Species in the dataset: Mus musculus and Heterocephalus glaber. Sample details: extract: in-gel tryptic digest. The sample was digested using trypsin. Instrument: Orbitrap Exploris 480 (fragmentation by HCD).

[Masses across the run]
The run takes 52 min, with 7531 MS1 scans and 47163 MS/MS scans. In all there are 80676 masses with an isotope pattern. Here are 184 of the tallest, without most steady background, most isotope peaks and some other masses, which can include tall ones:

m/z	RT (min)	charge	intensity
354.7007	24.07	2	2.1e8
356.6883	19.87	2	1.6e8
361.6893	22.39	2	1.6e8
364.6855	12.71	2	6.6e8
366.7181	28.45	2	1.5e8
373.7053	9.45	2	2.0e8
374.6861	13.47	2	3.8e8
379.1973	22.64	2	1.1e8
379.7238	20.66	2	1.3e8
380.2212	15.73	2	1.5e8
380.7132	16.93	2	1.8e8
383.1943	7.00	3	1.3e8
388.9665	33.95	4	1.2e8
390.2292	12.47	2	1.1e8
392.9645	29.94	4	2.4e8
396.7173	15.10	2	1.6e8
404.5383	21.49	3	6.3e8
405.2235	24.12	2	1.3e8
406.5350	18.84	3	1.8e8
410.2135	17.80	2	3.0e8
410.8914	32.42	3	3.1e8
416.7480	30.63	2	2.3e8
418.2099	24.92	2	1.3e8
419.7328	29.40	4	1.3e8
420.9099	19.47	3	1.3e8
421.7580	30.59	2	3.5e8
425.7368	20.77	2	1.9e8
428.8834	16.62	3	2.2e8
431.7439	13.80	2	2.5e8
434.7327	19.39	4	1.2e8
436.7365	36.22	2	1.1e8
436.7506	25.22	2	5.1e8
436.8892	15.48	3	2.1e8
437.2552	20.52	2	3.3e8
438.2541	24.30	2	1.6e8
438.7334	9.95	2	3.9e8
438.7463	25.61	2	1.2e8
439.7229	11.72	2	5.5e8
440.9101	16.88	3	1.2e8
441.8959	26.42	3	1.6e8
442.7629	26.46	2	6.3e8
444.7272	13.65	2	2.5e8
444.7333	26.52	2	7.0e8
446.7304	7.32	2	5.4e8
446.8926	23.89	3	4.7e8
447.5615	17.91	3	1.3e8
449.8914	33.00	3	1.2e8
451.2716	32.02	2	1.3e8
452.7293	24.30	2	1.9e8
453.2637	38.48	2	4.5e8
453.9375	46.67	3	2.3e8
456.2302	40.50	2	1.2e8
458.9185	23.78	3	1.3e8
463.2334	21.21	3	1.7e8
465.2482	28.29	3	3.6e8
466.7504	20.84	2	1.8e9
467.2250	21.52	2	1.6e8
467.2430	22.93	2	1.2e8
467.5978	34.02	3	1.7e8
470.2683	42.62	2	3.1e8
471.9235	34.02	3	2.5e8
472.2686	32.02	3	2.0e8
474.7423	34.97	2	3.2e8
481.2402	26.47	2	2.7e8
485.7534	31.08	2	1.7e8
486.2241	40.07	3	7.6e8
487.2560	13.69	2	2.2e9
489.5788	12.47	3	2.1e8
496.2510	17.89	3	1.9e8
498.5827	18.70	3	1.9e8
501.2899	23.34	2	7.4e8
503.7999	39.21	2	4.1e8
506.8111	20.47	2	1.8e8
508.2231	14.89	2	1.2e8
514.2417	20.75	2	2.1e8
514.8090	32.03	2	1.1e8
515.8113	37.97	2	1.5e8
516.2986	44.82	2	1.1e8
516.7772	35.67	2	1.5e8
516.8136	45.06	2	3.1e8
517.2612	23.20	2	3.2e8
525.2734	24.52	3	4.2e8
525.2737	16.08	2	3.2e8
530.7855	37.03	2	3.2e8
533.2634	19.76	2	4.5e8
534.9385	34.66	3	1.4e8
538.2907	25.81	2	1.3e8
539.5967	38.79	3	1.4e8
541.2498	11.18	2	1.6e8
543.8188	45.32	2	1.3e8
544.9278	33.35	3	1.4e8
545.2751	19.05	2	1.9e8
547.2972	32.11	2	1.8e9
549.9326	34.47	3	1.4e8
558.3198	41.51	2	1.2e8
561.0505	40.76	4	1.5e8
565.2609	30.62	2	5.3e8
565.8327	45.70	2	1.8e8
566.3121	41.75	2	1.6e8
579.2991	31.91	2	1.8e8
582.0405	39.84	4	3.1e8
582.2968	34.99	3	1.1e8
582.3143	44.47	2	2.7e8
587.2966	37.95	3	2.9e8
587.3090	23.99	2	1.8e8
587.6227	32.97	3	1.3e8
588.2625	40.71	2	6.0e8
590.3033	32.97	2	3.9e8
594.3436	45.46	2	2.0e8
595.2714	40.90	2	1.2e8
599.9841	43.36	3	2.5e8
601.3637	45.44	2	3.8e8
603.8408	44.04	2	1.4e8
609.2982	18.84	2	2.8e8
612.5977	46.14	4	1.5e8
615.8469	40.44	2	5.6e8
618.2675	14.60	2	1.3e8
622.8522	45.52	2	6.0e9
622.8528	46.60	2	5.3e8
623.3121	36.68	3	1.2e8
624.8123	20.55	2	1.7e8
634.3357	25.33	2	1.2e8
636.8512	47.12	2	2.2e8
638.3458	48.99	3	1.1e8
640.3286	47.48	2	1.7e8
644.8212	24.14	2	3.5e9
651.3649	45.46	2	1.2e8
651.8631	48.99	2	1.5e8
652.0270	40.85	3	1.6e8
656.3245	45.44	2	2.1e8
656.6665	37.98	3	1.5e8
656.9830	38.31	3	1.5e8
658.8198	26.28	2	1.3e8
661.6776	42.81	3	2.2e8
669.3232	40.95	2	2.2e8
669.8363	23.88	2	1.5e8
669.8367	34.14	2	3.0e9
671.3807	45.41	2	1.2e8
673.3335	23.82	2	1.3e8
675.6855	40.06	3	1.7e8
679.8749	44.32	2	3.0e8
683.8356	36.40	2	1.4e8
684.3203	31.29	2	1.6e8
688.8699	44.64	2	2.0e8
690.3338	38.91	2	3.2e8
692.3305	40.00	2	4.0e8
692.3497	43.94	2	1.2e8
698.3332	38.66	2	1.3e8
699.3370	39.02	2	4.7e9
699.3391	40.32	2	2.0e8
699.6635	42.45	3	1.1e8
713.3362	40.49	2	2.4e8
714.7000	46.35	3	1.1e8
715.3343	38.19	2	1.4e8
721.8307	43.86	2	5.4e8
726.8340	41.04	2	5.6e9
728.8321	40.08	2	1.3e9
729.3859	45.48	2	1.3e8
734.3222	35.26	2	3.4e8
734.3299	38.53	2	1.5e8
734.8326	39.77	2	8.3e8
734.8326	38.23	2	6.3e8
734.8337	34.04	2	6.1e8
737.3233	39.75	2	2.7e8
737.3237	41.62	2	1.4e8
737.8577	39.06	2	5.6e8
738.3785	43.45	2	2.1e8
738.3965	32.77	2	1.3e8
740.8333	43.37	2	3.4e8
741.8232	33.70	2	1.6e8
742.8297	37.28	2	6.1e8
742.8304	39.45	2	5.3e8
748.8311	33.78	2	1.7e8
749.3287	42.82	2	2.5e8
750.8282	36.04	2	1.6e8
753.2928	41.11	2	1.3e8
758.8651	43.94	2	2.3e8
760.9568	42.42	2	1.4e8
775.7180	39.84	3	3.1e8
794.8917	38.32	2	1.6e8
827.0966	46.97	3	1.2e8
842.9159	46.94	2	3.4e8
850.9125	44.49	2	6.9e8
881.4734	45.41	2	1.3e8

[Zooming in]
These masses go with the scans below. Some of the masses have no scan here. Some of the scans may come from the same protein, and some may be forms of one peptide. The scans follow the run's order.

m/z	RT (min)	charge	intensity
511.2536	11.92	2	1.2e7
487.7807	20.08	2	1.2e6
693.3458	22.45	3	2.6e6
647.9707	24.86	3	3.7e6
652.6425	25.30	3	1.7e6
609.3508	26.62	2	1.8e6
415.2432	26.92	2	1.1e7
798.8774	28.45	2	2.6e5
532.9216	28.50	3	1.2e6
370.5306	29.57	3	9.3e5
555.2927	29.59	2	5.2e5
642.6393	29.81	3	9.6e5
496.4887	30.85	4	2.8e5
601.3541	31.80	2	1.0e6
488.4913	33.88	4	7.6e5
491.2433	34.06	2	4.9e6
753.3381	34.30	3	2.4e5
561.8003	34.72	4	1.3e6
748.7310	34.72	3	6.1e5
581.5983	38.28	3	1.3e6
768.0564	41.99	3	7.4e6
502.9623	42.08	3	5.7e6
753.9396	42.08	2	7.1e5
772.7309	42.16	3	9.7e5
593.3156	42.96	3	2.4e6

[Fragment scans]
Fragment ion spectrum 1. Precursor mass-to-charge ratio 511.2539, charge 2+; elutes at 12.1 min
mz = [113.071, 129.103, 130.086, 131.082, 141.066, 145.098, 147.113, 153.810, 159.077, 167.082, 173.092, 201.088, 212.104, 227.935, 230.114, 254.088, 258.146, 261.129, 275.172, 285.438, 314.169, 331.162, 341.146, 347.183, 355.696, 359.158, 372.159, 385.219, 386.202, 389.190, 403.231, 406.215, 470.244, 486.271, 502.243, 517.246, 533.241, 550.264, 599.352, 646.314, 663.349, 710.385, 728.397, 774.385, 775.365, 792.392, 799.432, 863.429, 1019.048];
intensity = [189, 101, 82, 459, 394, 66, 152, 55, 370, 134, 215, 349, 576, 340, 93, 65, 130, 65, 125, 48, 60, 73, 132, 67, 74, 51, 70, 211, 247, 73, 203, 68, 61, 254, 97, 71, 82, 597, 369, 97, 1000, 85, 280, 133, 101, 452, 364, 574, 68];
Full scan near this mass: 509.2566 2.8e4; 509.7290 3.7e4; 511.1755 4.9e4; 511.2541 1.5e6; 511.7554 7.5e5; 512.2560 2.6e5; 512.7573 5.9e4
First choice: GTAELM(ox)QQK [99%]
Fragment ions: 147.11 -> y1; 275.17 -> y2; 403.23 -> y3; 550.26 -> y4; 663.35 -> y5; 792.39 -> y6; 863.43 -> y7; 159.08 -> b2; 230.11 -> b3; 359.16 -> b4; 129.10 -> y1-H2O; 130.09 -> y1-NH3; 258.15 -> y2-NH3; 385.22 -> y3-H2O; 386.20 -> y3-NH3; 486.27 -> y4-CH4SO; 533.24 -> y4-NH3; 599.35 -> y5-CH4SO; 728.40 -> y6-CH4SO; 774.39 -> y6-H2O; 775.37 -> y6-NH3; 799.43 -> y7-CH4SO; 141.07 -> b2-H2O; 212.10 -> b3-H2O; 341.15 -> b4-H2O; 131.08 -> a2; 331.16 -> a4; 502.24 -> parent-H2O++; 145.10 -> int TA-CO; 173.09 -> int TA; 201.09 -> int AE; 261.13 -> int LM(ox); 314.17 -> int AEL; 517.25 -> int LM(ox)QQ

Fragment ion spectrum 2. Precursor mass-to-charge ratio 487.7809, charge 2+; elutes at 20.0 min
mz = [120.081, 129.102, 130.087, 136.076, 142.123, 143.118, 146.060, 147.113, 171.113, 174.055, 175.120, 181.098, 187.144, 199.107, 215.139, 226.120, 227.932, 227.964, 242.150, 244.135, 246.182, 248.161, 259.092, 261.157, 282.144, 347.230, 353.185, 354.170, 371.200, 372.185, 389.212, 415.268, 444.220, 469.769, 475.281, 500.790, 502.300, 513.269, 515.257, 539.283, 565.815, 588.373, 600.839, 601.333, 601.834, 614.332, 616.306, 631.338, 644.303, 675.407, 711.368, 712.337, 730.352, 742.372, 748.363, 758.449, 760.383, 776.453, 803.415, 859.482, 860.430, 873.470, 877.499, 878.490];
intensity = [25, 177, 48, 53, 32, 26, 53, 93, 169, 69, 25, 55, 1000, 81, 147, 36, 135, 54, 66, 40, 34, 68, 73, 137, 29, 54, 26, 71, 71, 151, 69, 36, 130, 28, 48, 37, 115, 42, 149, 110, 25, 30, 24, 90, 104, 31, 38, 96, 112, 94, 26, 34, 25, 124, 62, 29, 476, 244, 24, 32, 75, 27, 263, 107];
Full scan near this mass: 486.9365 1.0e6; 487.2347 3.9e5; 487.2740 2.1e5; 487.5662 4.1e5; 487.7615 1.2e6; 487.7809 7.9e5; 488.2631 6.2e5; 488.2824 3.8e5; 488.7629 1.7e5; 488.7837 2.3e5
First choice: PTTSLQTVK [99%]
Fragment ions: 147.11 -> y1; 246.18 -> y2; 347.23 -> y3; 588.37 -> y5; 675.41 -> y6; 776.45 -> y7; 877.50 -> y8; 199.11 -> b2; 129.10 -> y1-H2O; 130.09 -> y1-NH3; 758.45 -> y7-H2O; 181.10 -> b2-H2O; 282.14 -> b3-H2O; 711.37 -> b7-H2O; 171.11 -> a2

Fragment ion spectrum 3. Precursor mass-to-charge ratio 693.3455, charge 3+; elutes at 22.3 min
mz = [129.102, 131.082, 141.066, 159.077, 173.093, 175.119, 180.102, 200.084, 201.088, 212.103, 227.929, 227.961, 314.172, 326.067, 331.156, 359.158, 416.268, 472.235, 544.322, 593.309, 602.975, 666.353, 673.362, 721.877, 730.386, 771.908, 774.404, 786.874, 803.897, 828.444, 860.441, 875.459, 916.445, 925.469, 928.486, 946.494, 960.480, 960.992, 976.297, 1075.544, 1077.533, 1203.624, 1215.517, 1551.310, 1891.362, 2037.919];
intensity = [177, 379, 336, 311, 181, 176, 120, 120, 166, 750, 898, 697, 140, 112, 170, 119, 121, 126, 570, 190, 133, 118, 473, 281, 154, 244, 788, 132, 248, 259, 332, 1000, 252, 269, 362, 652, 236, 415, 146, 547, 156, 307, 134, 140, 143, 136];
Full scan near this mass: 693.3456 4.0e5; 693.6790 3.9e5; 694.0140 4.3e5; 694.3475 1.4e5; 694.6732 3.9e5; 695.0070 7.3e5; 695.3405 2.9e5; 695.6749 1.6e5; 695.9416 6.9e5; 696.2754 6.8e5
Compared with scan 1, this peptide measures about 1056.52 Da heavier. Shared peaks include scan 1's b2 and b4. Moved by the same mass: scan 1's y1 to 1203.62 (y10 here).
First choice: GTAELM(ox)QQKEATTEQQLR [99%]
Fragment ions: 175.12 -> y1; 416.27 -> y3; 544.32 -> y4; 673.36 -> y5; 774.40 -> y6; 875.46 -> y7; 946.49 -> y8; 1075.54 -> y9; 1203.62 -> y10; 666.35 -> y11++; 730.39 -> y12++; 803.90 -> y13++; 860.44 -> y14++; 960.48 -> y16++; 159.08 -> b2; 359.16 -> b4; 472.24 -> b5; 928.49 -> y8-H2O; 593.31 -> y10-H2O++; 721.88 -> y12-NH3++; 828.44 -> y14-CH4SO++; 916.45 -> y15-NH3++; 141.07 -> b2-H2O; 212.10 -> b3-H2O; 131.08 -> a2; 173.09 -> int TA; 201.09 -> int AE; 314.17 -> int AEL

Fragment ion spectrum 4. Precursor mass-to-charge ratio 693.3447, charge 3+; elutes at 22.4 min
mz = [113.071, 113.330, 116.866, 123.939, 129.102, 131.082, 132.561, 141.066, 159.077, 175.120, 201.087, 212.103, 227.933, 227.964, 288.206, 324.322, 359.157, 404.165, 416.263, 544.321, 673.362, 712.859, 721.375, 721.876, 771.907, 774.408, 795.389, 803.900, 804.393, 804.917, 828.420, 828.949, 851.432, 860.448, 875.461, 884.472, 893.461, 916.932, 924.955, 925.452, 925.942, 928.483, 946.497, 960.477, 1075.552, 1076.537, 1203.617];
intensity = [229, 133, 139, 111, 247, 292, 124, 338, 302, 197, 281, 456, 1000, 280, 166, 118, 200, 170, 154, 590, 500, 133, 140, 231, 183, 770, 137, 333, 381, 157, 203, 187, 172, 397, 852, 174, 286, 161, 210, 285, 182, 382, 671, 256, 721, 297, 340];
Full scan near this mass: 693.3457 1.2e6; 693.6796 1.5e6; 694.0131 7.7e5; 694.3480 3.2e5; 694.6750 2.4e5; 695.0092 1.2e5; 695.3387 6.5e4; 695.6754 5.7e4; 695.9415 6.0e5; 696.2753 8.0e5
Same precursor as scan 3 and at about the same time. Shared peaks include scan 3's y6, y7, y8, y9, y10, y13++, y14++ and y16++.
First choice: GTAELM(ox)QQKEATTEQQLR [99%]
Fragment ions: 175.12 -> y1; 288.21 -> y2; 416.26 -> y3; 544.32 -> y4; 673.36 -> y5; 774.41 -> y6; 875.46 -> y7; 946.50 -> y8; 1075.55 -> y9; 1203.62 -> y10; 803.90 -> y13++; 860.45 -> y14++; 924.96 -> y15++; 960.48 -> y16++; 159.08 -> b2; 359.16 -> b4; 928.48 -> y8-H2O; 721.38 -> y12-H2O++; 721.88 -> y12-NH3++; 795.39 -> y13-NH3++; 851.43 -> y14-H2O++; 141.07 -> b2-H2O; 212.10 -> b3-H2O; 131.08 -> a2; 201.09 -> int AE; 925.45 -> y15++ 13C

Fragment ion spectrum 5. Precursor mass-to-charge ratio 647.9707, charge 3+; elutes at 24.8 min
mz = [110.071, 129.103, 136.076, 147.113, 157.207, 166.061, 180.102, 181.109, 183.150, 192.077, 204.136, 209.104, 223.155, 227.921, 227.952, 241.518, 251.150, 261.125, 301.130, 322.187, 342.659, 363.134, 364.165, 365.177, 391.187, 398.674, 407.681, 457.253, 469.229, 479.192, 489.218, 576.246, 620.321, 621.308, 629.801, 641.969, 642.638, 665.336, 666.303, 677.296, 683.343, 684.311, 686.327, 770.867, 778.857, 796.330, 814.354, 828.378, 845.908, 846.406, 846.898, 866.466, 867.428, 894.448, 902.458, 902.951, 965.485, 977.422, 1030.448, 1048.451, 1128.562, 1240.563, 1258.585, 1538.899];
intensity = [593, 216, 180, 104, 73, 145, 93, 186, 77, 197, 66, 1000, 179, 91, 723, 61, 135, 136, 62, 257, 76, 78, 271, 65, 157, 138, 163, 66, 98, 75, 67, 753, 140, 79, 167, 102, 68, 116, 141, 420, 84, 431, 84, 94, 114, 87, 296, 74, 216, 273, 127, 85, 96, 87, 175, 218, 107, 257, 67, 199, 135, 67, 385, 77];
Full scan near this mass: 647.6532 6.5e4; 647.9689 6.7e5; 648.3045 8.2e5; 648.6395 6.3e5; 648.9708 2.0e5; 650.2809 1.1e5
First choice: AHLM(ox)SQPLAYHTPDC(cam)GK [99%]
Fragment ions: 147.11 -> y1; 204.14 -> y2; 364.17 -> y3; 479.19 -> y4; 576.25 -> y5; 677.30 -> y6; 814.35 -> y7; 407.68 -> y7++; 977.42 -> y8; 489.22 -> y8++; 1048.45 -> y9; 1258.59 -> y11; 629.80 -> y11++; 209.10 -> b2; 322.19 -> b3; 469.23 -> b4; 684.31 -> b6; 342.66 -> b6++; 391.19 -> b7++; 894.45 -> b8; 965.49 -> b9; 1128.56 -> b10; 129.10 -> y1-H2O; 796.33 -> y7-H2O; 398.67 -> y7-H2O++; 1030.45 -> y9-H2O; 1240.56 -> y11-H2O; 666.30 -> b6-H2O; 181.11 -> a2; 641.97 -> parent-H2O+++; 223.16 -> int HL-CO; 251.15 -> int HL; 261.13 -> int LM(ox); 301.13 -> int YH; 363.13 -> int M(ox)SQ; 110.07 -> immonium H; 136.08 -> immonium Y

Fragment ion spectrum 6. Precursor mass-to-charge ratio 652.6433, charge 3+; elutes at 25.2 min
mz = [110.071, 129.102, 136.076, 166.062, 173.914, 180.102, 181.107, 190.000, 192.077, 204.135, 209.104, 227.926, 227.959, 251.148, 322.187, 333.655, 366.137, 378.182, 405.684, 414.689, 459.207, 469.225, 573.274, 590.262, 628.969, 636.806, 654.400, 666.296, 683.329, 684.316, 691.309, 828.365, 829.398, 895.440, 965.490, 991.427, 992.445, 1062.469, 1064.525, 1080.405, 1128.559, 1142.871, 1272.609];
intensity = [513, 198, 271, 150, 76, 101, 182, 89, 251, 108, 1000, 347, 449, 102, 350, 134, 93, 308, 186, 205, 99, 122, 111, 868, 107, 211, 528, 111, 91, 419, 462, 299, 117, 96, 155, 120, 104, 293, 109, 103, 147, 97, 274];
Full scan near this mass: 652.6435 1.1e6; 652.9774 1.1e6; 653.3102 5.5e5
Relative to scan 5, the neutral mass is about 14.02 Da heavier. Recurring here: scan 5's b2, b3, b4, b6, b9, b10 and y2. Moved by the same mass, divided by the ion's charge: scan 5's y3 to 378.18, y5 to 590.26, y6 to 691.31, y7 to 828.37, y7++ to 414.69.
First choice: AHLM(ox)SQPLAYHTPDC(pam)GK [90%]
Fragment ions: 204.14 -> y2; 378.18 -> y3; 590.26 -> y5; 691.31 -> y6; 828.37 -> y7; 414.69 -> y7++; 991.43 -> y8; 1062.47 -> y9; 1272.61 -> y11; 636.81 -> y11++; 209.10 -> b2; 322.19 -> b3; 469.23 -> b4; 684.32 -> b6; 965.49 -> b9; 1128.56 -> b10; 129.10 -> y1-H2O; 405.68 -> y7-H2O++; 666.30 -> b6-H2O; 333.66 -> b6-H2O++; 181.11 -> a2; 110.07 -> immonium H; 136.08 -> immonium Y

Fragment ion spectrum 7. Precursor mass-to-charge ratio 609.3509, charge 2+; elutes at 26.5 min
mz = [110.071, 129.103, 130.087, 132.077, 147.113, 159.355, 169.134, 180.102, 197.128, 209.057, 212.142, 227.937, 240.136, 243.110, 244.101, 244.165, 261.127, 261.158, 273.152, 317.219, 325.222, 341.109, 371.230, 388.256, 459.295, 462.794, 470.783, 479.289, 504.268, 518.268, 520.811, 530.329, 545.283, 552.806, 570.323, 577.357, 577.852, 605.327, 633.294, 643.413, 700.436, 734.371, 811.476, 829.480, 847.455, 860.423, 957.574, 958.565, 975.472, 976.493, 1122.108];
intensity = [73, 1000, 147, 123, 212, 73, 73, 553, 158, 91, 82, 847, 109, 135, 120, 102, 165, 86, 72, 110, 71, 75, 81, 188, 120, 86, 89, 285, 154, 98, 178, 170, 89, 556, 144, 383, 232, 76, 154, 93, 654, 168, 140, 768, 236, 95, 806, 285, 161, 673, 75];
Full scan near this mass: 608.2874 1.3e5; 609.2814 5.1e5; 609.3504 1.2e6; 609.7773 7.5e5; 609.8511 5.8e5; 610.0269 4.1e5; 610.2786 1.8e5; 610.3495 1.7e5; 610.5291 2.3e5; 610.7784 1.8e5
First choice: LM(ox)KEGLAAAGLK [99%]
Fragment ions: 147.11 -> y1; 317.22 -> y3; 388.26 -> y4; 459.30 -> y5; 530.33 -> y6; 643.41 -> y7; 700.44 -> y8; 829.48 -> y9; 957.57 -> y10; 479.29 -> y10++; 552.81 -> y11++; 261.13 -> b2; 518.27 -> b4; 129.10 -> y1-H2O; 130.09 -> y1-NH3; 371.23 -> y4-NH3; 811.48 -> y9-H2O; 470.78 -> y10-NH3++; 520.81 -> y11-CH4SO++; 197.13 -> b2-CH4SO; 325.22 -> b3-CH4SO

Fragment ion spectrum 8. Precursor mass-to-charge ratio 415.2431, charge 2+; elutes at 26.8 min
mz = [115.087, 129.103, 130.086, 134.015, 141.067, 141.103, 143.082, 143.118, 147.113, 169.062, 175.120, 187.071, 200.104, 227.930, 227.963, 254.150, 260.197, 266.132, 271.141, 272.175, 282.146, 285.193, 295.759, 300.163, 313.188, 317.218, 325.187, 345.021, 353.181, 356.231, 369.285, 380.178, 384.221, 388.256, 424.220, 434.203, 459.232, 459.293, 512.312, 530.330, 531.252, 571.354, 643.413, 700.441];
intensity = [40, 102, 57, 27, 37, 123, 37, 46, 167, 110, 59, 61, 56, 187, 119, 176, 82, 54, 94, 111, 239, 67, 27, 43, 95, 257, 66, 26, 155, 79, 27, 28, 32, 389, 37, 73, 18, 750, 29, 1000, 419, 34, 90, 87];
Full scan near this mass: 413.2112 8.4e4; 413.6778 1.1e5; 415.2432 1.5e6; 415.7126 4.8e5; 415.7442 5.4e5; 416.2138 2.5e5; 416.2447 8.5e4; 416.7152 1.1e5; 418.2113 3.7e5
Against scan 7, this peptide measures about 388.22 Da lighter. Recurring here: that scan's y1, y3, y4, y5, y6, y7 and y8.
First choice: EGLAAAGLK [99%]
Fragment ions: 147.11 -> y1; 260.20 -> y2; 317.22 -> y3; 388.26 -> y4; 459.29 -> y5; 530.33 -> y6; 643.41 -> y7; 700.44 -> y8; 187.07 -> b2; 129.10 -> y1-H2O; 130.09 -> y1-NH3; 169.06 -> b2-H2O; 282.15 -> b3-H2O; 353.18 -> b4-H2O; 424.22 -> b5-H2O; 115.09 -> int AA-CO; 143.08 -> int AA; 200.10 -> int AAG; 271.14 -> int AAAG; 313.19 -> int GLAA

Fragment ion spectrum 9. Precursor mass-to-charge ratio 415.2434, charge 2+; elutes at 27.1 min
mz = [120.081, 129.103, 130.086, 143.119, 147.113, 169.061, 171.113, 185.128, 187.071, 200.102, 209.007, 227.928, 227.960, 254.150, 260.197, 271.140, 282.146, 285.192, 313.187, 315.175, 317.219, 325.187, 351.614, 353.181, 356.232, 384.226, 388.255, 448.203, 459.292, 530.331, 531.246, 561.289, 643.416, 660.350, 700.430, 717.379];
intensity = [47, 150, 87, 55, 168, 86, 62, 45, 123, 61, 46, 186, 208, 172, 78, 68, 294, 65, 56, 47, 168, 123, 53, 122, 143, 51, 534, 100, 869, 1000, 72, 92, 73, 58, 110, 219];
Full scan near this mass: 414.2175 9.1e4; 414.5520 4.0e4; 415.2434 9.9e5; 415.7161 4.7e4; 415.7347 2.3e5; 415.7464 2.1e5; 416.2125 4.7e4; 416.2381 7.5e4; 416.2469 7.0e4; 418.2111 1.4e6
Same precursor as scan 8 and at about the same time. Shared peaks include scan 8's y1, y2, y3, y4, y5, y6, y7 and y8.
First choice: EGLAAAGLK [99%]
Fragment ions: 147.11 -> y1; 260.20 -> y2; 317.22 -> y3; 388.26 -> y4; 459.29 -> y5; 530.33 -> y6; 643.42 -> y7; 700.43 -> y8; 187.07 -> b2; 129.10 -> y1-H2O; 130.09 -> y1-NH3; 169.06 -> b2-H2O; 282.15 -> b3-H2O; 353.18 -> b4-H2O; 143.12 -> int GL-CO; 171.11 -> int GL; 185.13 -> int LA; 200.10 -> int AAG; 271.14 -> int AAAG; 313.19 -> int GLAA

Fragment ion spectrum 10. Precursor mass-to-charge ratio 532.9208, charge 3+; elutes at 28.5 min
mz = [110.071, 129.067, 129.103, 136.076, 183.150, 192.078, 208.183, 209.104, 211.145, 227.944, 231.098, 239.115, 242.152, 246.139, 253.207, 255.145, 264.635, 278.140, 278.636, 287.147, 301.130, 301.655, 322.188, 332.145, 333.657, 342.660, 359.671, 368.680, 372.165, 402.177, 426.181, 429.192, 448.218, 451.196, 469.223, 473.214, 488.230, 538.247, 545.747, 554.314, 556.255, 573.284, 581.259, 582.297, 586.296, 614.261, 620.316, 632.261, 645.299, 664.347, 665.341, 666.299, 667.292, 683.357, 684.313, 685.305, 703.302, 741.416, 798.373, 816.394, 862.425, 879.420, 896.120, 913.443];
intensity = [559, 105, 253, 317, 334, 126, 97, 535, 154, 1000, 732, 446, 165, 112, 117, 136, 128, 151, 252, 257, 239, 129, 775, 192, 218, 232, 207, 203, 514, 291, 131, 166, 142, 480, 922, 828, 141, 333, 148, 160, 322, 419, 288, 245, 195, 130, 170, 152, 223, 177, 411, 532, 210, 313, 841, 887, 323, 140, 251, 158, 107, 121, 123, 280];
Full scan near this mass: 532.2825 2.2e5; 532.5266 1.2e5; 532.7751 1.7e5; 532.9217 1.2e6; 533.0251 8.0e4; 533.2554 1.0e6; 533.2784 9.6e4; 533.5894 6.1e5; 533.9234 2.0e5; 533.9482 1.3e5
Compared with scan 5, the neutral mass is about 345.15 Da lighter. The peaks in common include scan 5's b2, b3, b4, b6 and b6++. Moved by the same mass: scan 5's y5 to 231.10 (y2 here), y6 to 332.15 (y3 here), y8 to 632.26 (y5 here), y9 to 703.30 (y6 here), y11 to 913.44 (y8 here).
First choice: AHLM(ox)SQPLAYHTPD [99%]
Fragment ions: 231.10 -> y2; 332.15 -> y3; 632.26 -> y5; 703.30 -> y6; 816.39 -> y7; 913.44 -> y8; 209.10 -> b2; 322.19 -> b3; 469.22 -> b4; 556.26 -> b5; 684.31 -> b6; 342.66 -> b6++; 451.20 -> y4-H2O; 614.26 -> y5-H2O; 798.37 -> y7-H2O; 448.22 -> y8-H2O++; 538.25 -> b5-H2O; 620.32 -> b6-CH4SO; 666.30 -> b6-H2O; 667.29 -> b6-NH3; 333.66 -> b6-H2O++; 183.15 -> int PL-CO; 211.15 -> int PL; 239.12 -> int HT; 301.13 -> int YH; 372.17 -> int AYH; 402.18 -> int YHT; 473.21 -> int AYHT; 110.07 -> immonium H; 136.08 -> immonium Y

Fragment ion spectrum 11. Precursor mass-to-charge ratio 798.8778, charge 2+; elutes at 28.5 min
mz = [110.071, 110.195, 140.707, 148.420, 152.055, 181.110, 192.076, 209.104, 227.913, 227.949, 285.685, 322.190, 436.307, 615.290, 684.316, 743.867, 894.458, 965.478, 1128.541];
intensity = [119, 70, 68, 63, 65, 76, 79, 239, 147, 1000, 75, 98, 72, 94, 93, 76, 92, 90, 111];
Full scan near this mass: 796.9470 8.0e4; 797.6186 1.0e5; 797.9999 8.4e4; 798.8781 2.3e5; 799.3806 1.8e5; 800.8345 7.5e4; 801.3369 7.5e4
The same neutral mass as scan 10, at another charge and at about the same time. Recurring here: scan 10's b2, b3 and b6.
First choice: AHLM(ox)SQPLAYHTPD [75%] / anything else [25%]
Fragment ions: 209.10 -> b2; 322.19 -> b3; 684.32 -> b6; 894.46 -> b8; 965.48 -> b9; 1128.54 -> b10; 181.11 -> a2; 110.07 -> immonium H

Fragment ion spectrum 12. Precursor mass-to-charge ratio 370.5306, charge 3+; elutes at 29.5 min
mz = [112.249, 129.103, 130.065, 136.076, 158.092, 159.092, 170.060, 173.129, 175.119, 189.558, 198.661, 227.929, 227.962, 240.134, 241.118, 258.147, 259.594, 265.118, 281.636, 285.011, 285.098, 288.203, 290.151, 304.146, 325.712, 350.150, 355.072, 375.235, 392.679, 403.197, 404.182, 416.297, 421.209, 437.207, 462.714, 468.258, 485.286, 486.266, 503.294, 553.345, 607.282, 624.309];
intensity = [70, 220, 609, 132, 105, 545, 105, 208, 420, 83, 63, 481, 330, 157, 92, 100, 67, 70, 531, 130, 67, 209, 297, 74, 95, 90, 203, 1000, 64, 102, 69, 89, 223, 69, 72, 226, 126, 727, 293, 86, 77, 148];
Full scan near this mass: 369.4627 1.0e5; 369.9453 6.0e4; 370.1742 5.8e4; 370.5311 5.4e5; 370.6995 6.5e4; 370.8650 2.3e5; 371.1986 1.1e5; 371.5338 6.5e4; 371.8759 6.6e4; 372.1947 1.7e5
First choice: KEYWQSLR [99%]
Fragment ions: 175.12 -> y1; 288.20 -> y2; 375.24 -> y3; 503.29 -> y4; 258.15 -> b2; 421.21 -> b3; 607.28 -> b4; 304.15 -> b4++; 158.09 -> y1-NH3; 485.29 -> y4-H2O; 486.27 -> y4-NH3; 240.13 -> b2-H2O; 241.12 -> b2-NH3; 403.20 -> b3-H2O; 404.18 -> b3-NH3; 350.15 -> int YW; 136.08 -> immonium Y; 159.09 -> immonium W

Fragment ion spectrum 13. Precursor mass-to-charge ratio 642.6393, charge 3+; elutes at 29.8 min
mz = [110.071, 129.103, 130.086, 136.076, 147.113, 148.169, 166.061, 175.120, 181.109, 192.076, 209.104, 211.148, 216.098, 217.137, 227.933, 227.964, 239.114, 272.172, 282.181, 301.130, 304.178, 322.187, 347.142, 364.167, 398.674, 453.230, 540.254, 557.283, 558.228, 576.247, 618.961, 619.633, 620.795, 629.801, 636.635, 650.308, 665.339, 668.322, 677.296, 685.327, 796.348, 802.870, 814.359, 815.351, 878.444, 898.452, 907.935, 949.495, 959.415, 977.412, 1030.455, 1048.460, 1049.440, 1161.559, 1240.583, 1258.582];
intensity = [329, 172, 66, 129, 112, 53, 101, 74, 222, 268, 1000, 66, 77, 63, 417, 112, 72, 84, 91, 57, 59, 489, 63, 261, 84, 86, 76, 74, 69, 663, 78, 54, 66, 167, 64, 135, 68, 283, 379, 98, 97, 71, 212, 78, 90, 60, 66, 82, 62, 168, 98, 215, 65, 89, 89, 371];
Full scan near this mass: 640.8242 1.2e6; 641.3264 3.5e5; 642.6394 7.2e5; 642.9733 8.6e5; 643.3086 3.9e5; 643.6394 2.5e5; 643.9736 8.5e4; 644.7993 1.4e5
Compared with scan 5, this peptide measures about 15.99 Da lighter. The peaks in common include that scan's y3, y5, y6, y7, y8, y9, y11 and y11++. Moved by the same mass: scan 5's b4 to 453.23, b6 to 668.32, b9 to 949.50.
First choice: AHLMSQPLAYHTPDC(cam)GK [99%]
Fragment ions: 147.11 -> y1; 364.17 -> y3; 576.25 -> y5; 677.30 -> y6; 814.36 -> y7; 977.41 -> y8; 1048.46 -> y9; 1258.58 -> y11; 629.80 -> y11++; 802.87 -> y14++; 618.96 -> y16+++; 209.10 -> b2; 322.19 -> b3; 453.23 -> b4; 668.32 -> b6; 949.50 -> b9; 129.10 -> y1-H2O; 130.09 -> y1-NH3; 347.14 -> y3-NH3; 558.23 -> y5-H2O; 796.35 -> y7-H2O; 398.67 -> y7-H2O++; 959.42 -> y8-H2O; 1030.46 -> y9-H2O; 1240.58 -> y11-H2O; 620.80 -> y11-H2O++; 304.18 -> b3-H2O; 650.31 -> b6-H2O; 181.11 -> a2; 636.64 -> parent-H2O+++; 216.10 -> int SQ; 239.11 -> int HT; 282.18 -> int PLA; 301.13 -> int YH; 110.07 -> immonium H; 136.08 -> immonium Y

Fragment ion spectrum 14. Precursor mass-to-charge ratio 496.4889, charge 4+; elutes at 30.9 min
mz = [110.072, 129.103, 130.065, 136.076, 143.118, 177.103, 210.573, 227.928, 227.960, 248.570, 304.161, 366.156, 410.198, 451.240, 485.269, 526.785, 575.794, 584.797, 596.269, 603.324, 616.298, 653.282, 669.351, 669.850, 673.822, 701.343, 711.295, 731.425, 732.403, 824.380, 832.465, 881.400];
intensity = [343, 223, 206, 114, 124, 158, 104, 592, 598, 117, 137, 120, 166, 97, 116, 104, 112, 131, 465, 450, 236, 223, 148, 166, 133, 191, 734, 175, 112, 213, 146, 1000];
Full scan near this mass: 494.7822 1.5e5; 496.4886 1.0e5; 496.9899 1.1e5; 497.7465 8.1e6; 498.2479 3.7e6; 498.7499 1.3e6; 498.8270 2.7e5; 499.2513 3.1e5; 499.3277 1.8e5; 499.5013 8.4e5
First choice: HGGWGSGLDM(ox)HTKPW(diox)IR [35%] / anything else [65%]
Fragment ions: 603.32 -> y4; 731.43 -> y5; 832.47 -> y6; 485.27 -> y7++; 616.30 -> y9++; 701.34 -> y11++; 669.35 -> y11-CH4SO++; 110.07 -> immonium H; 669.85 -> y11-CH4SO++ 13C

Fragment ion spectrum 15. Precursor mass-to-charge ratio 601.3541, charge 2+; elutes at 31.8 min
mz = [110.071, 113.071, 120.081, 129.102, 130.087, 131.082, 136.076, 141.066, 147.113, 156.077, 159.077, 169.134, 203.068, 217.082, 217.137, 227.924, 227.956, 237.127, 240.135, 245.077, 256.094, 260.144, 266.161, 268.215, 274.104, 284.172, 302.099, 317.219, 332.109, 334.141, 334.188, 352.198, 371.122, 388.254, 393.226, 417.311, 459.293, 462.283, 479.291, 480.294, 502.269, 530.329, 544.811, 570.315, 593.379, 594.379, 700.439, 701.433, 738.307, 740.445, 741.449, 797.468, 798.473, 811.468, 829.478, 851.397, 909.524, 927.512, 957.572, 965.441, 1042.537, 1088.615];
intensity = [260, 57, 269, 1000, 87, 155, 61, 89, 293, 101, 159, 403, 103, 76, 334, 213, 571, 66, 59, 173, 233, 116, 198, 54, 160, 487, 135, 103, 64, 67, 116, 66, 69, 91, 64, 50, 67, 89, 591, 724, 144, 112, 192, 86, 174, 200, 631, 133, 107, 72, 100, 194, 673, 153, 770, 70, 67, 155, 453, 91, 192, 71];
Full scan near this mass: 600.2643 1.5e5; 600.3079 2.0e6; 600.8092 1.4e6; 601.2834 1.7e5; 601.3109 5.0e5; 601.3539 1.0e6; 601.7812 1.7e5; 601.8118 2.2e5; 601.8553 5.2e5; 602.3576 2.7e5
Relative to scan 7, the neutral mass is about 15.99 Da lighter. Recurring here: that scan's y3, y4, y5, y6, y8, y9, y10 and y10++. Shifted by that mass, divided by the ion's charge: scan 7's b4 to 502.27, y11++ to 544.81.
First choice: LMKEGLAAAGLK [99%]
Fragment ions: 147.11 -> y1; 317.22 -> y3; 388.25 -> y4; 459.29 -> y5; 530.33 -> y6; 700.44 -> y8; 829.48 -> y9; 957.57 -> y10; 479.29 -> y10++; 1088.62 -> y11; 544.81 -> y11++; 502.27 -> b4; 129.10 -> y1-H2O; 130.09 -> y1-NH3; 811.47 -> y9-H2O; 217.14 -> a2

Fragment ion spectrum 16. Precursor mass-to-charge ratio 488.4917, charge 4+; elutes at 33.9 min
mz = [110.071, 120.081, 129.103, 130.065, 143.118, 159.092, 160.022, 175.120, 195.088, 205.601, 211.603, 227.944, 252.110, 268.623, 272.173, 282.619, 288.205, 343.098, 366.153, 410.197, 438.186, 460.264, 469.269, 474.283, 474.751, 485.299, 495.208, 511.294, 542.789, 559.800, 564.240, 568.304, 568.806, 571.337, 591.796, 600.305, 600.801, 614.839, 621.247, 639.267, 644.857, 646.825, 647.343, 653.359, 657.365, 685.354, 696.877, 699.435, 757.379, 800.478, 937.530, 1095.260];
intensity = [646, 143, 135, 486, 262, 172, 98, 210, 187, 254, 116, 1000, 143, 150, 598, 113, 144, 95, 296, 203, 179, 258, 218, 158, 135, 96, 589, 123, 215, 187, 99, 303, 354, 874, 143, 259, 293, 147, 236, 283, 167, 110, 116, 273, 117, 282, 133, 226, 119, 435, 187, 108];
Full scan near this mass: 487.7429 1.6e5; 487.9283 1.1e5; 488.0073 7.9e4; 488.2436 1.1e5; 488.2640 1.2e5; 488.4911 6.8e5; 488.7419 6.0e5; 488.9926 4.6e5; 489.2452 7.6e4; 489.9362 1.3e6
First choice: HGGWGSGLDM(ox)HTKPWIR [99%]
Fragment ions: 175.12 -> y1; 288.21 -> y2; 474.28 -> y3; 571.34 -> y4; 699.44 -> y5; 800.48 -> y6; 937.53 -> y7; 469.27 -> y7++; 542.79 -> y8++; 600.31 -> y9++; 685.35 -> y11++; 757.38 -> y13++; 195.09 -> b2; 252.11 -> b3; 438.19 -> b4; 495.21 -> b5; 639.27 -> b7; 460.26 -> y7-H2O++; 568.30 -> y9-CH4SO++; 591.80 -> y9-NH3++; 653.36 -> y11-CH4SO++; 564.24 -> b6-H2O; 282.62 -> b6-H2O++; 621.25 -> b7-H2O; 410.20 -> a4; 110.07 -> immonium H; 159.09 -> immonium W; 568.81 -> y9-CH4SO++ 13C; 600.80 -> y9++ 13C

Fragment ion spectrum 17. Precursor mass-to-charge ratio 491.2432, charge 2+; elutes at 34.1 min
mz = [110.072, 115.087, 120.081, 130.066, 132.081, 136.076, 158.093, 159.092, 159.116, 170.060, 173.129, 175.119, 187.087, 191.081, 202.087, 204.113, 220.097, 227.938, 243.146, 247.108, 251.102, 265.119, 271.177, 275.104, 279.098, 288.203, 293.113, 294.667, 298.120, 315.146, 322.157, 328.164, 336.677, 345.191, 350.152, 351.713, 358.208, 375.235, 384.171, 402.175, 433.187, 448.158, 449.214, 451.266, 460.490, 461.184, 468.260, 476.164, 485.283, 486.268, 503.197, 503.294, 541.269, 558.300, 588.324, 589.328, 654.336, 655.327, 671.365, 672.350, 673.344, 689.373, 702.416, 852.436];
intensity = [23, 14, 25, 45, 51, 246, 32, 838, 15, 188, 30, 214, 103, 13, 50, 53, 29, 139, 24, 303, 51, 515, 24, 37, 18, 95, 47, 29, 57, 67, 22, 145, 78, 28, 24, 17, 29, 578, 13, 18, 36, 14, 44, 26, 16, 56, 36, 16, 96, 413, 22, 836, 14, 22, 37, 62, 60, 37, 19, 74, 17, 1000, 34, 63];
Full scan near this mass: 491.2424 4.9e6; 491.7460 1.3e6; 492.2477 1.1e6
Compared with scan 12, this peptide measures about 128.10 Da lighter. Shared peaks include scan 12's y1, y2, y3 and y4. Shifted by that mass: that scan's b3 to 293.11 (b2 here).
First choice: EYWQSLR [99%]
Fragment ions: 175.12 -> y1; 288.20 -> y2; 375.24 -> y3; 503.29 -> y4; 689.37 -> y5; 345.19 -> y5++; 852.44 -> y6; 293.11 -> b2; 158.09 -> y1-NH3; 271.18 -> y2-NH3; 358.21 -> y3-NH3; 485.28 -> y4-H2O; 486.27 -> y4-NH3; 243.15 -> y4-H2O++; 671.37 -> y5-H2O; 672.35 -> y5-NH3; 336.68 -> y5-NH3++; 275.10 -> b2-H2O; 461.18 -> b3-H2O; 265.12 -> a2; 315.15 -> int WQ; 322.16 -> int YW-CO; 350.15 -> int YW; 402.18 -> int WQS; 136.08 -> immonium Y; 159.09 -> immonium W

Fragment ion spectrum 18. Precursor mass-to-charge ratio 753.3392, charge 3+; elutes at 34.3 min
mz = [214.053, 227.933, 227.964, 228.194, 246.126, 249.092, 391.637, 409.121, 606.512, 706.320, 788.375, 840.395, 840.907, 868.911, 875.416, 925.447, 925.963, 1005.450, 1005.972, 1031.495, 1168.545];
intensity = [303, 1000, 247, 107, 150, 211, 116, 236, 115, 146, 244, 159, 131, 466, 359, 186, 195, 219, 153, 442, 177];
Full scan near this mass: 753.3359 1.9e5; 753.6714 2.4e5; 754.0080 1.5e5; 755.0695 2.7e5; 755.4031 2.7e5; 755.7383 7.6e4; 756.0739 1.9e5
First choice: TM(ox)C(cam)IGPEGDLHGVSPGEC(cam)AVR [90%]
Fragment ions: 788.38 -> y7; 875.42 -> y8; 1031.50 -> y10; 1168.55 -> y11; 840.40 -> y16++; 868.91 -> y17++; 925.45 -> y18++; 1005.45 -> y19++; 249.09 -> b2; 409.12 -> b3

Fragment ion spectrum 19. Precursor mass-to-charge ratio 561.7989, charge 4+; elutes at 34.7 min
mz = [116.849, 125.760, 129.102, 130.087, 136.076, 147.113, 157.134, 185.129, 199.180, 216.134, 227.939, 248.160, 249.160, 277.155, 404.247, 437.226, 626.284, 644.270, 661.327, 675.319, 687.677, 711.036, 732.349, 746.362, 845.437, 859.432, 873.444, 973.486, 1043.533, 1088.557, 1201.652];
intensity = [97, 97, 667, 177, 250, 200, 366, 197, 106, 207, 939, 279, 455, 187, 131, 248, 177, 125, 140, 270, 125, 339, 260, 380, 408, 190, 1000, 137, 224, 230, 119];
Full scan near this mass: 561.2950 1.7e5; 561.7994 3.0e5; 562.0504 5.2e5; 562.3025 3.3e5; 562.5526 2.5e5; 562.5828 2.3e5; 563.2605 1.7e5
First choice: IASGRPYNPSLSKPDAWGVTK [90%]
Fragment ions: 147.11 -> y1; 248.16 -> y2; 404.25 -> y4; 873.44 -> y8; 437.23 -> y8++; 1088.56 -> y10; 1201.65 -> y11; 711.04 -> y20+++; 185.13 -> b2; 859.43 -> b8; 1043.53 -> b10; 129.10 -> y1-H2O; 130.09 -> y1-NH3; 157.13 -> a2; 216.13 -> int SK; 136.08 -> immonium Y

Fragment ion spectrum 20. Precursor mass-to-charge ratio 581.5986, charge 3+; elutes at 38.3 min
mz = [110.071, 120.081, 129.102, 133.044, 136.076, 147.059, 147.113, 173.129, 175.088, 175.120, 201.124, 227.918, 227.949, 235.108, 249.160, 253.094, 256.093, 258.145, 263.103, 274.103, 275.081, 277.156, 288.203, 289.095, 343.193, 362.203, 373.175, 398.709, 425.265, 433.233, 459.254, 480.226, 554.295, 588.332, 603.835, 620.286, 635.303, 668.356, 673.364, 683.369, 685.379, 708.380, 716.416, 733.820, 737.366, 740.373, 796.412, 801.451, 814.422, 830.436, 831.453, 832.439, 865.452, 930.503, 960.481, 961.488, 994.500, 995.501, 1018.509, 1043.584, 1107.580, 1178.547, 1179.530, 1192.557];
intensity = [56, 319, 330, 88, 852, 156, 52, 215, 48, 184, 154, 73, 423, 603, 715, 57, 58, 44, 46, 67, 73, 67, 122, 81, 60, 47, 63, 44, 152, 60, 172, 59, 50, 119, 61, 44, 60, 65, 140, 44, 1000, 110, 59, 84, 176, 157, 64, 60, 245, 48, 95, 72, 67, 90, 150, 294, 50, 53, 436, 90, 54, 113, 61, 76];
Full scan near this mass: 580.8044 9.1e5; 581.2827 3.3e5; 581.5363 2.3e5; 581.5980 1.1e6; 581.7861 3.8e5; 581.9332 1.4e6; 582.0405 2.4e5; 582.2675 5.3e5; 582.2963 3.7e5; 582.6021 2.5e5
First choice: YIGGC(cam)C(pam)GFEPYHIR [90%]
Fragment ions: 175.12 -> y1; 288.20 -> y2; 425.27 -> y3; 588.33 -> y4; 685.38 -> y5; 343.19 -> y5++; 814.42 -> y6; 961.49 -> y7; 1018.51 -> y8; 1192.56 -> y9; 733.82 -> y12++; 277.16 -> b2; 668.36 -> y5-NH3; 796.41 -> y6-H2O; 398.71 -> y6-H2O++; 249.16 -> a2; 275.08 -> int GGC(cam); 110.07 -> immonium H; 120.08 -> immonium F; 133.04 -> immonium C(cam); 136.08 -> immonium Y

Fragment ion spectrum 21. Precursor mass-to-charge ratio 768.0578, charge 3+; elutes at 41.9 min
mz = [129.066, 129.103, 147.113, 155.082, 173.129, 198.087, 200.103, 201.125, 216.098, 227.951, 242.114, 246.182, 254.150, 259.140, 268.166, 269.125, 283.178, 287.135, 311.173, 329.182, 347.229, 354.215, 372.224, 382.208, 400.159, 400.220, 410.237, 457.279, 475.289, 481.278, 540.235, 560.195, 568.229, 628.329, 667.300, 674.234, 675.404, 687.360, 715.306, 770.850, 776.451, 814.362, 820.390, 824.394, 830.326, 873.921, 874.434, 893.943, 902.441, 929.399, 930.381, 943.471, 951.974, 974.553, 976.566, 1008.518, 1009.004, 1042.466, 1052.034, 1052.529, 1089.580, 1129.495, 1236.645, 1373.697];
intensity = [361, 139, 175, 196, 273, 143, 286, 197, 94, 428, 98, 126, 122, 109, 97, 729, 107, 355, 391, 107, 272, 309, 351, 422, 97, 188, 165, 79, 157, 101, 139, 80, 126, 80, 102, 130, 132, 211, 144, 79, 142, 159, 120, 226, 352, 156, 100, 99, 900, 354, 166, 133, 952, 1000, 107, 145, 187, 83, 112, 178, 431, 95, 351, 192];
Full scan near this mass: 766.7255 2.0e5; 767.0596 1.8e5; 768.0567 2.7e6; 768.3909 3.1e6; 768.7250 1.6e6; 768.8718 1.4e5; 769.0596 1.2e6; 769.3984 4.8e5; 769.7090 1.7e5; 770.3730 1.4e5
Compared with scan 2, the neutral mass is about 1327.60 Da heavier. Shared peaks include scan 2's y1, y2, y3, y6 and y7.
First choice: AGASIVGVNC(cam)HFDPTTSLQTVK [99%]
Fragment ions: 147.11 -> y1; 246.18 -> y2; 347.23 -> y3; 475.29 -> y4; 675.40 -> y6; 776.45 -> y7; 974.55 -> y9; 1089.58 -> y10; 1236.65 -> y11; 1373.70 -> y12; 687.36 -> y12++; 824.39 -> y14++; 873.92 -> y15++; 902.44 -> y16++; 951.97 -> y17++; 1008.52 -> y18++; 1052.03 -> y19++; 129.07 -> b2; 200.10 -> b3; 287.14 -> b4; 400.22 -> b5; 129.10 -> y1-H2O; 457.28 -> y4-H2O; 269.13 -> b4-H2O; 382.21 -> b5-H2O; 481.28 -> b6-H2O; 259.14 -> a4; 372.22 -> a5; 173.13 -> int SI-CO; 198.09 -> int GAS-H2O; 201.13 -> int SI; 216.10 -> int GAS; 311.17 -> int SLQ-H2O; 329.18 -> int SLQ; 400.16 -> int HFD; 560.20 -> int C(cam)HFD; 628.33 -> int PTTSLQ; 1052.53 -> y19++ 13C

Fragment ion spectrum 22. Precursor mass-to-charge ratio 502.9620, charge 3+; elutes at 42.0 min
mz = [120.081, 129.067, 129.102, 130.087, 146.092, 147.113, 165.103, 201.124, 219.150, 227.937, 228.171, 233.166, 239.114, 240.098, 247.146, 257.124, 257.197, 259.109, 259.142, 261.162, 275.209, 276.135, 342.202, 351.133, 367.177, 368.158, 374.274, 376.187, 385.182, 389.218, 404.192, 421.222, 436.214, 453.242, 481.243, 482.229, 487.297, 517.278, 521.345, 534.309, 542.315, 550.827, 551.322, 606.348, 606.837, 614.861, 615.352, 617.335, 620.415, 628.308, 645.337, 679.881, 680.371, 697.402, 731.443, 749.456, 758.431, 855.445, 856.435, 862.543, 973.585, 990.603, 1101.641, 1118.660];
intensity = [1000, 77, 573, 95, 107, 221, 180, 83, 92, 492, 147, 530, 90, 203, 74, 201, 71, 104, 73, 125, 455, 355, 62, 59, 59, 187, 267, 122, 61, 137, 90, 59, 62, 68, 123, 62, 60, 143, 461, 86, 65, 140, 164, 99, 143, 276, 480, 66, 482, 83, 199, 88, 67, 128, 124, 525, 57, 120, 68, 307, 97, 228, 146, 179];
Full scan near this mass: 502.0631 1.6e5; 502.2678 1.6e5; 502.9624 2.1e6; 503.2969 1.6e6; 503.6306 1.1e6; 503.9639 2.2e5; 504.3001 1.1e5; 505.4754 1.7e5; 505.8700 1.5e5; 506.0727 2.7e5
First choice: IFQQQLEVFVKK [99%]
Fragment ions: 147.11 -> y1; 275.21 -> y2; 374.27 -> y3; 521.35 -> y4; 620.42 -> y5; 749.46 -> y6; 862.54 -> y7; 990.60 -> y8; 1118.66 -> y9; 697.40 -> y11++; 261.16 -> b2; 389.22 -> b3; 517.28 -> b4; 645.34 -> b5; 758.43 -> b6; 129.10 -> y1-H2O; 130.09 -> y1-NH3; 257.20 -> y2-H2O; 731.44 -> y6-H2O; 973.59 -> y8-NH3; 487.30 -> y8-NH3++; 1101.64 -> y9-NH3; 550.83 -> y9-H2O++; 551.32 -> y9-NH3++; 614.86 -> y10-H2O++; 615.35 -> y10-NH3++; 628.31 -> b5-NH3; 233.17 -> a2; 219.15 -> int VF-CO; 228.17 -> int VK; 247.15 -> int VF; 257.12 -> int QQ; 276.14 -> int FQ; 342.20 -> int LEV; 376.19 -> int EVF; 385.18 -> int QQQ; 404.19 -> int FQQ; 120.08 -> immonium F

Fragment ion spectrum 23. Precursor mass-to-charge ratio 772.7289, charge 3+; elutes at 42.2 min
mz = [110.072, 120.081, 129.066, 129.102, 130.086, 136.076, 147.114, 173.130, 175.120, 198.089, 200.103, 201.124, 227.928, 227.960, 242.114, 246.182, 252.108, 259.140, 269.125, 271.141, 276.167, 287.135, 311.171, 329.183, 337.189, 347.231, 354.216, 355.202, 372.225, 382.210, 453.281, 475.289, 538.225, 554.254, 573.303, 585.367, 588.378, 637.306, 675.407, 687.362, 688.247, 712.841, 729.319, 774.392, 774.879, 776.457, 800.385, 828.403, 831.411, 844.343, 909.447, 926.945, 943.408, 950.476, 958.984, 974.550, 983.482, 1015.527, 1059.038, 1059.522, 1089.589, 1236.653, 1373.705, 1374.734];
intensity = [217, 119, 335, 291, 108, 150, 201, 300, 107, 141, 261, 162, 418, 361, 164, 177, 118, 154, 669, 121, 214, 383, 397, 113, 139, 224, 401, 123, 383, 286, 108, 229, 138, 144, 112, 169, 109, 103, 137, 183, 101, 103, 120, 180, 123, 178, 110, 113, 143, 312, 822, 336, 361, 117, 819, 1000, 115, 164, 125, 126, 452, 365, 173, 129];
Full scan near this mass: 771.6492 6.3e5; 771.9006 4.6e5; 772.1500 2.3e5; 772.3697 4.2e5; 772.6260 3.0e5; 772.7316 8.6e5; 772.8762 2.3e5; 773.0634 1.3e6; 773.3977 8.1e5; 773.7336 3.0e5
Compared with scan 21, this peptide measures about 14.01 Da heavier. Recurring here: scan 21's y4, y6, y7, y9, y10, y11, y12 and y12++. Moved by the same mass, divided by the ion's charge: scan 21's y14++ to 831.41, y16++ to 909.45, y17++ to 958.98, y18++ to 1015.53, y19++ to 1059.04.
First choice: AGASIVGVNC(pam)HFDPTTSLQTVK [90%]
Fragment ions: 147.11 -> y1; 246.18 -> y2; 347.23 -> y3; 475.29 -> y4; 588.38 -> y5; 675.41 -> y6; 776.46 -> y7; 974.55 -> y9; 1089.59 -> y10; 1236.65 -> y11; 1373.71 -> y12; 687.36 -> y12++; 774.39 -> y13++; 831.41 -> y14++; 909.45 -> y16++; 958.98 -> y17++; 1015.53 -> y18++; 1059.04 -> y19++; 129.07 -> b2; 200.10 -> b3; 287.14 -> b4; 129.10 -> y1-H2O; 130.09 -> y1-NH3; 950.48 -> y17-NH3++; 269.13 -> b4-H2O; 382.21 -> b5-H2O; 259.14 -> a4; 173.13 -> int SI-CO; 201.12 -> int SI; 271.14 -> int GVN; 311.17 -> int SLQ-H2O; 329.18 -> int SLQ; 110.07 -> immonium H; 120.08 -> immonium F

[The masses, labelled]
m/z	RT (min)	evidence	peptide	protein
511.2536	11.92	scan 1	GTAELM(ox)QQK	BHMT
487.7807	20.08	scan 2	PTTSLQTVK	BHMT
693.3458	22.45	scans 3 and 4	GTAELM(ox)QQKEATTEQQLR	BHMT
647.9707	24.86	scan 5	AHLM(ox)SQPLAYHTPDC(cam)GK	BHMT
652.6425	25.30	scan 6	AHLM(ox)SQPLAYHTPDC(pam)GK	BHMT
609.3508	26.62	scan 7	LM(ox)KEGLAAAGLK	BHMT
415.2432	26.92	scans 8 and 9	EGLAAAGLK	BHMT
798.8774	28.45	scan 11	AHLM(ox)SQPLAYHTPD (uncertain)	BHMT, if the peptide is right
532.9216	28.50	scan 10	AHLM(ox)SQPLAYHTPD	BHMT
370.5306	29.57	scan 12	KEYWQSLR	BHMT
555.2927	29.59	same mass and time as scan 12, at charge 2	KEYWQSLR	BHMT
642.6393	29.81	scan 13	AHLMSQPLAYHTPDC(cam)GK	BHMT
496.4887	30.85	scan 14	HGGWGSGLDM(ox)HTKPW(diox)IR (only a guess)	BHMT, if the peptide is right
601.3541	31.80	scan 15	LMKEGLAAAGLK	BHMT
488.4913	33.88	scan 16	HGGWGSGLDM(ox)HTKPWIR	BHMT
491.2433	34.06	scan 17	EYWQSLR	BHMT
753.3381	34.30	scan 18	TM(ox)C(cam)IGPEGDLHGVSPGEC(cam)AVR	BHMT
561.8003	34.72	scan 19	IASGRPYNPSLSKPDAWGVTK	BHMT
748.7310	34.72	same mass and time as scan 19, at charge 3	IASGRPYNPSLSKPDAWGVTK	BHMT
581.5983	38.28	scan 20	YIGGC(cam)C(pam)GFEPYHIR	BHMT (or a close relative)
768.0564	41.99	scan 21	AGASIVGVNC(cam)HFDPTTSLQTVK	BHMT
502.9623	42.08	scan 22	IFQQQLEVFVKK	BHMT
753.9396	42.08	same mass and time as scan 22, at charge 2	IFQQQLEVFVKK	BHMT
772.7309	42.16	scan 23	AGASIVGVNC(pam)HFDPTTSLQTVK	BHMT
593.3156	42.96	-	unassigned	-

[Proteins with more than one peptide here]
- Scans 1, 2, 3, 4, 5, 6, 7, 8, 9, 10, 12, 13, 15, 16, 17, 18, 19, 20, 21, 22 and 23: 15 peptides of Betaine--homocysteine S-methyltransferase 1 (BHMT, A0A0N8EUD2, Heterocephalus glaber). These scans cover residues 248-259, 292-312, 316-366, 403-416, 436-452 and 457-503 of its 515 residues. 1 of the peptides could also come from a close relative. Scans 11 and 14 may belong here too.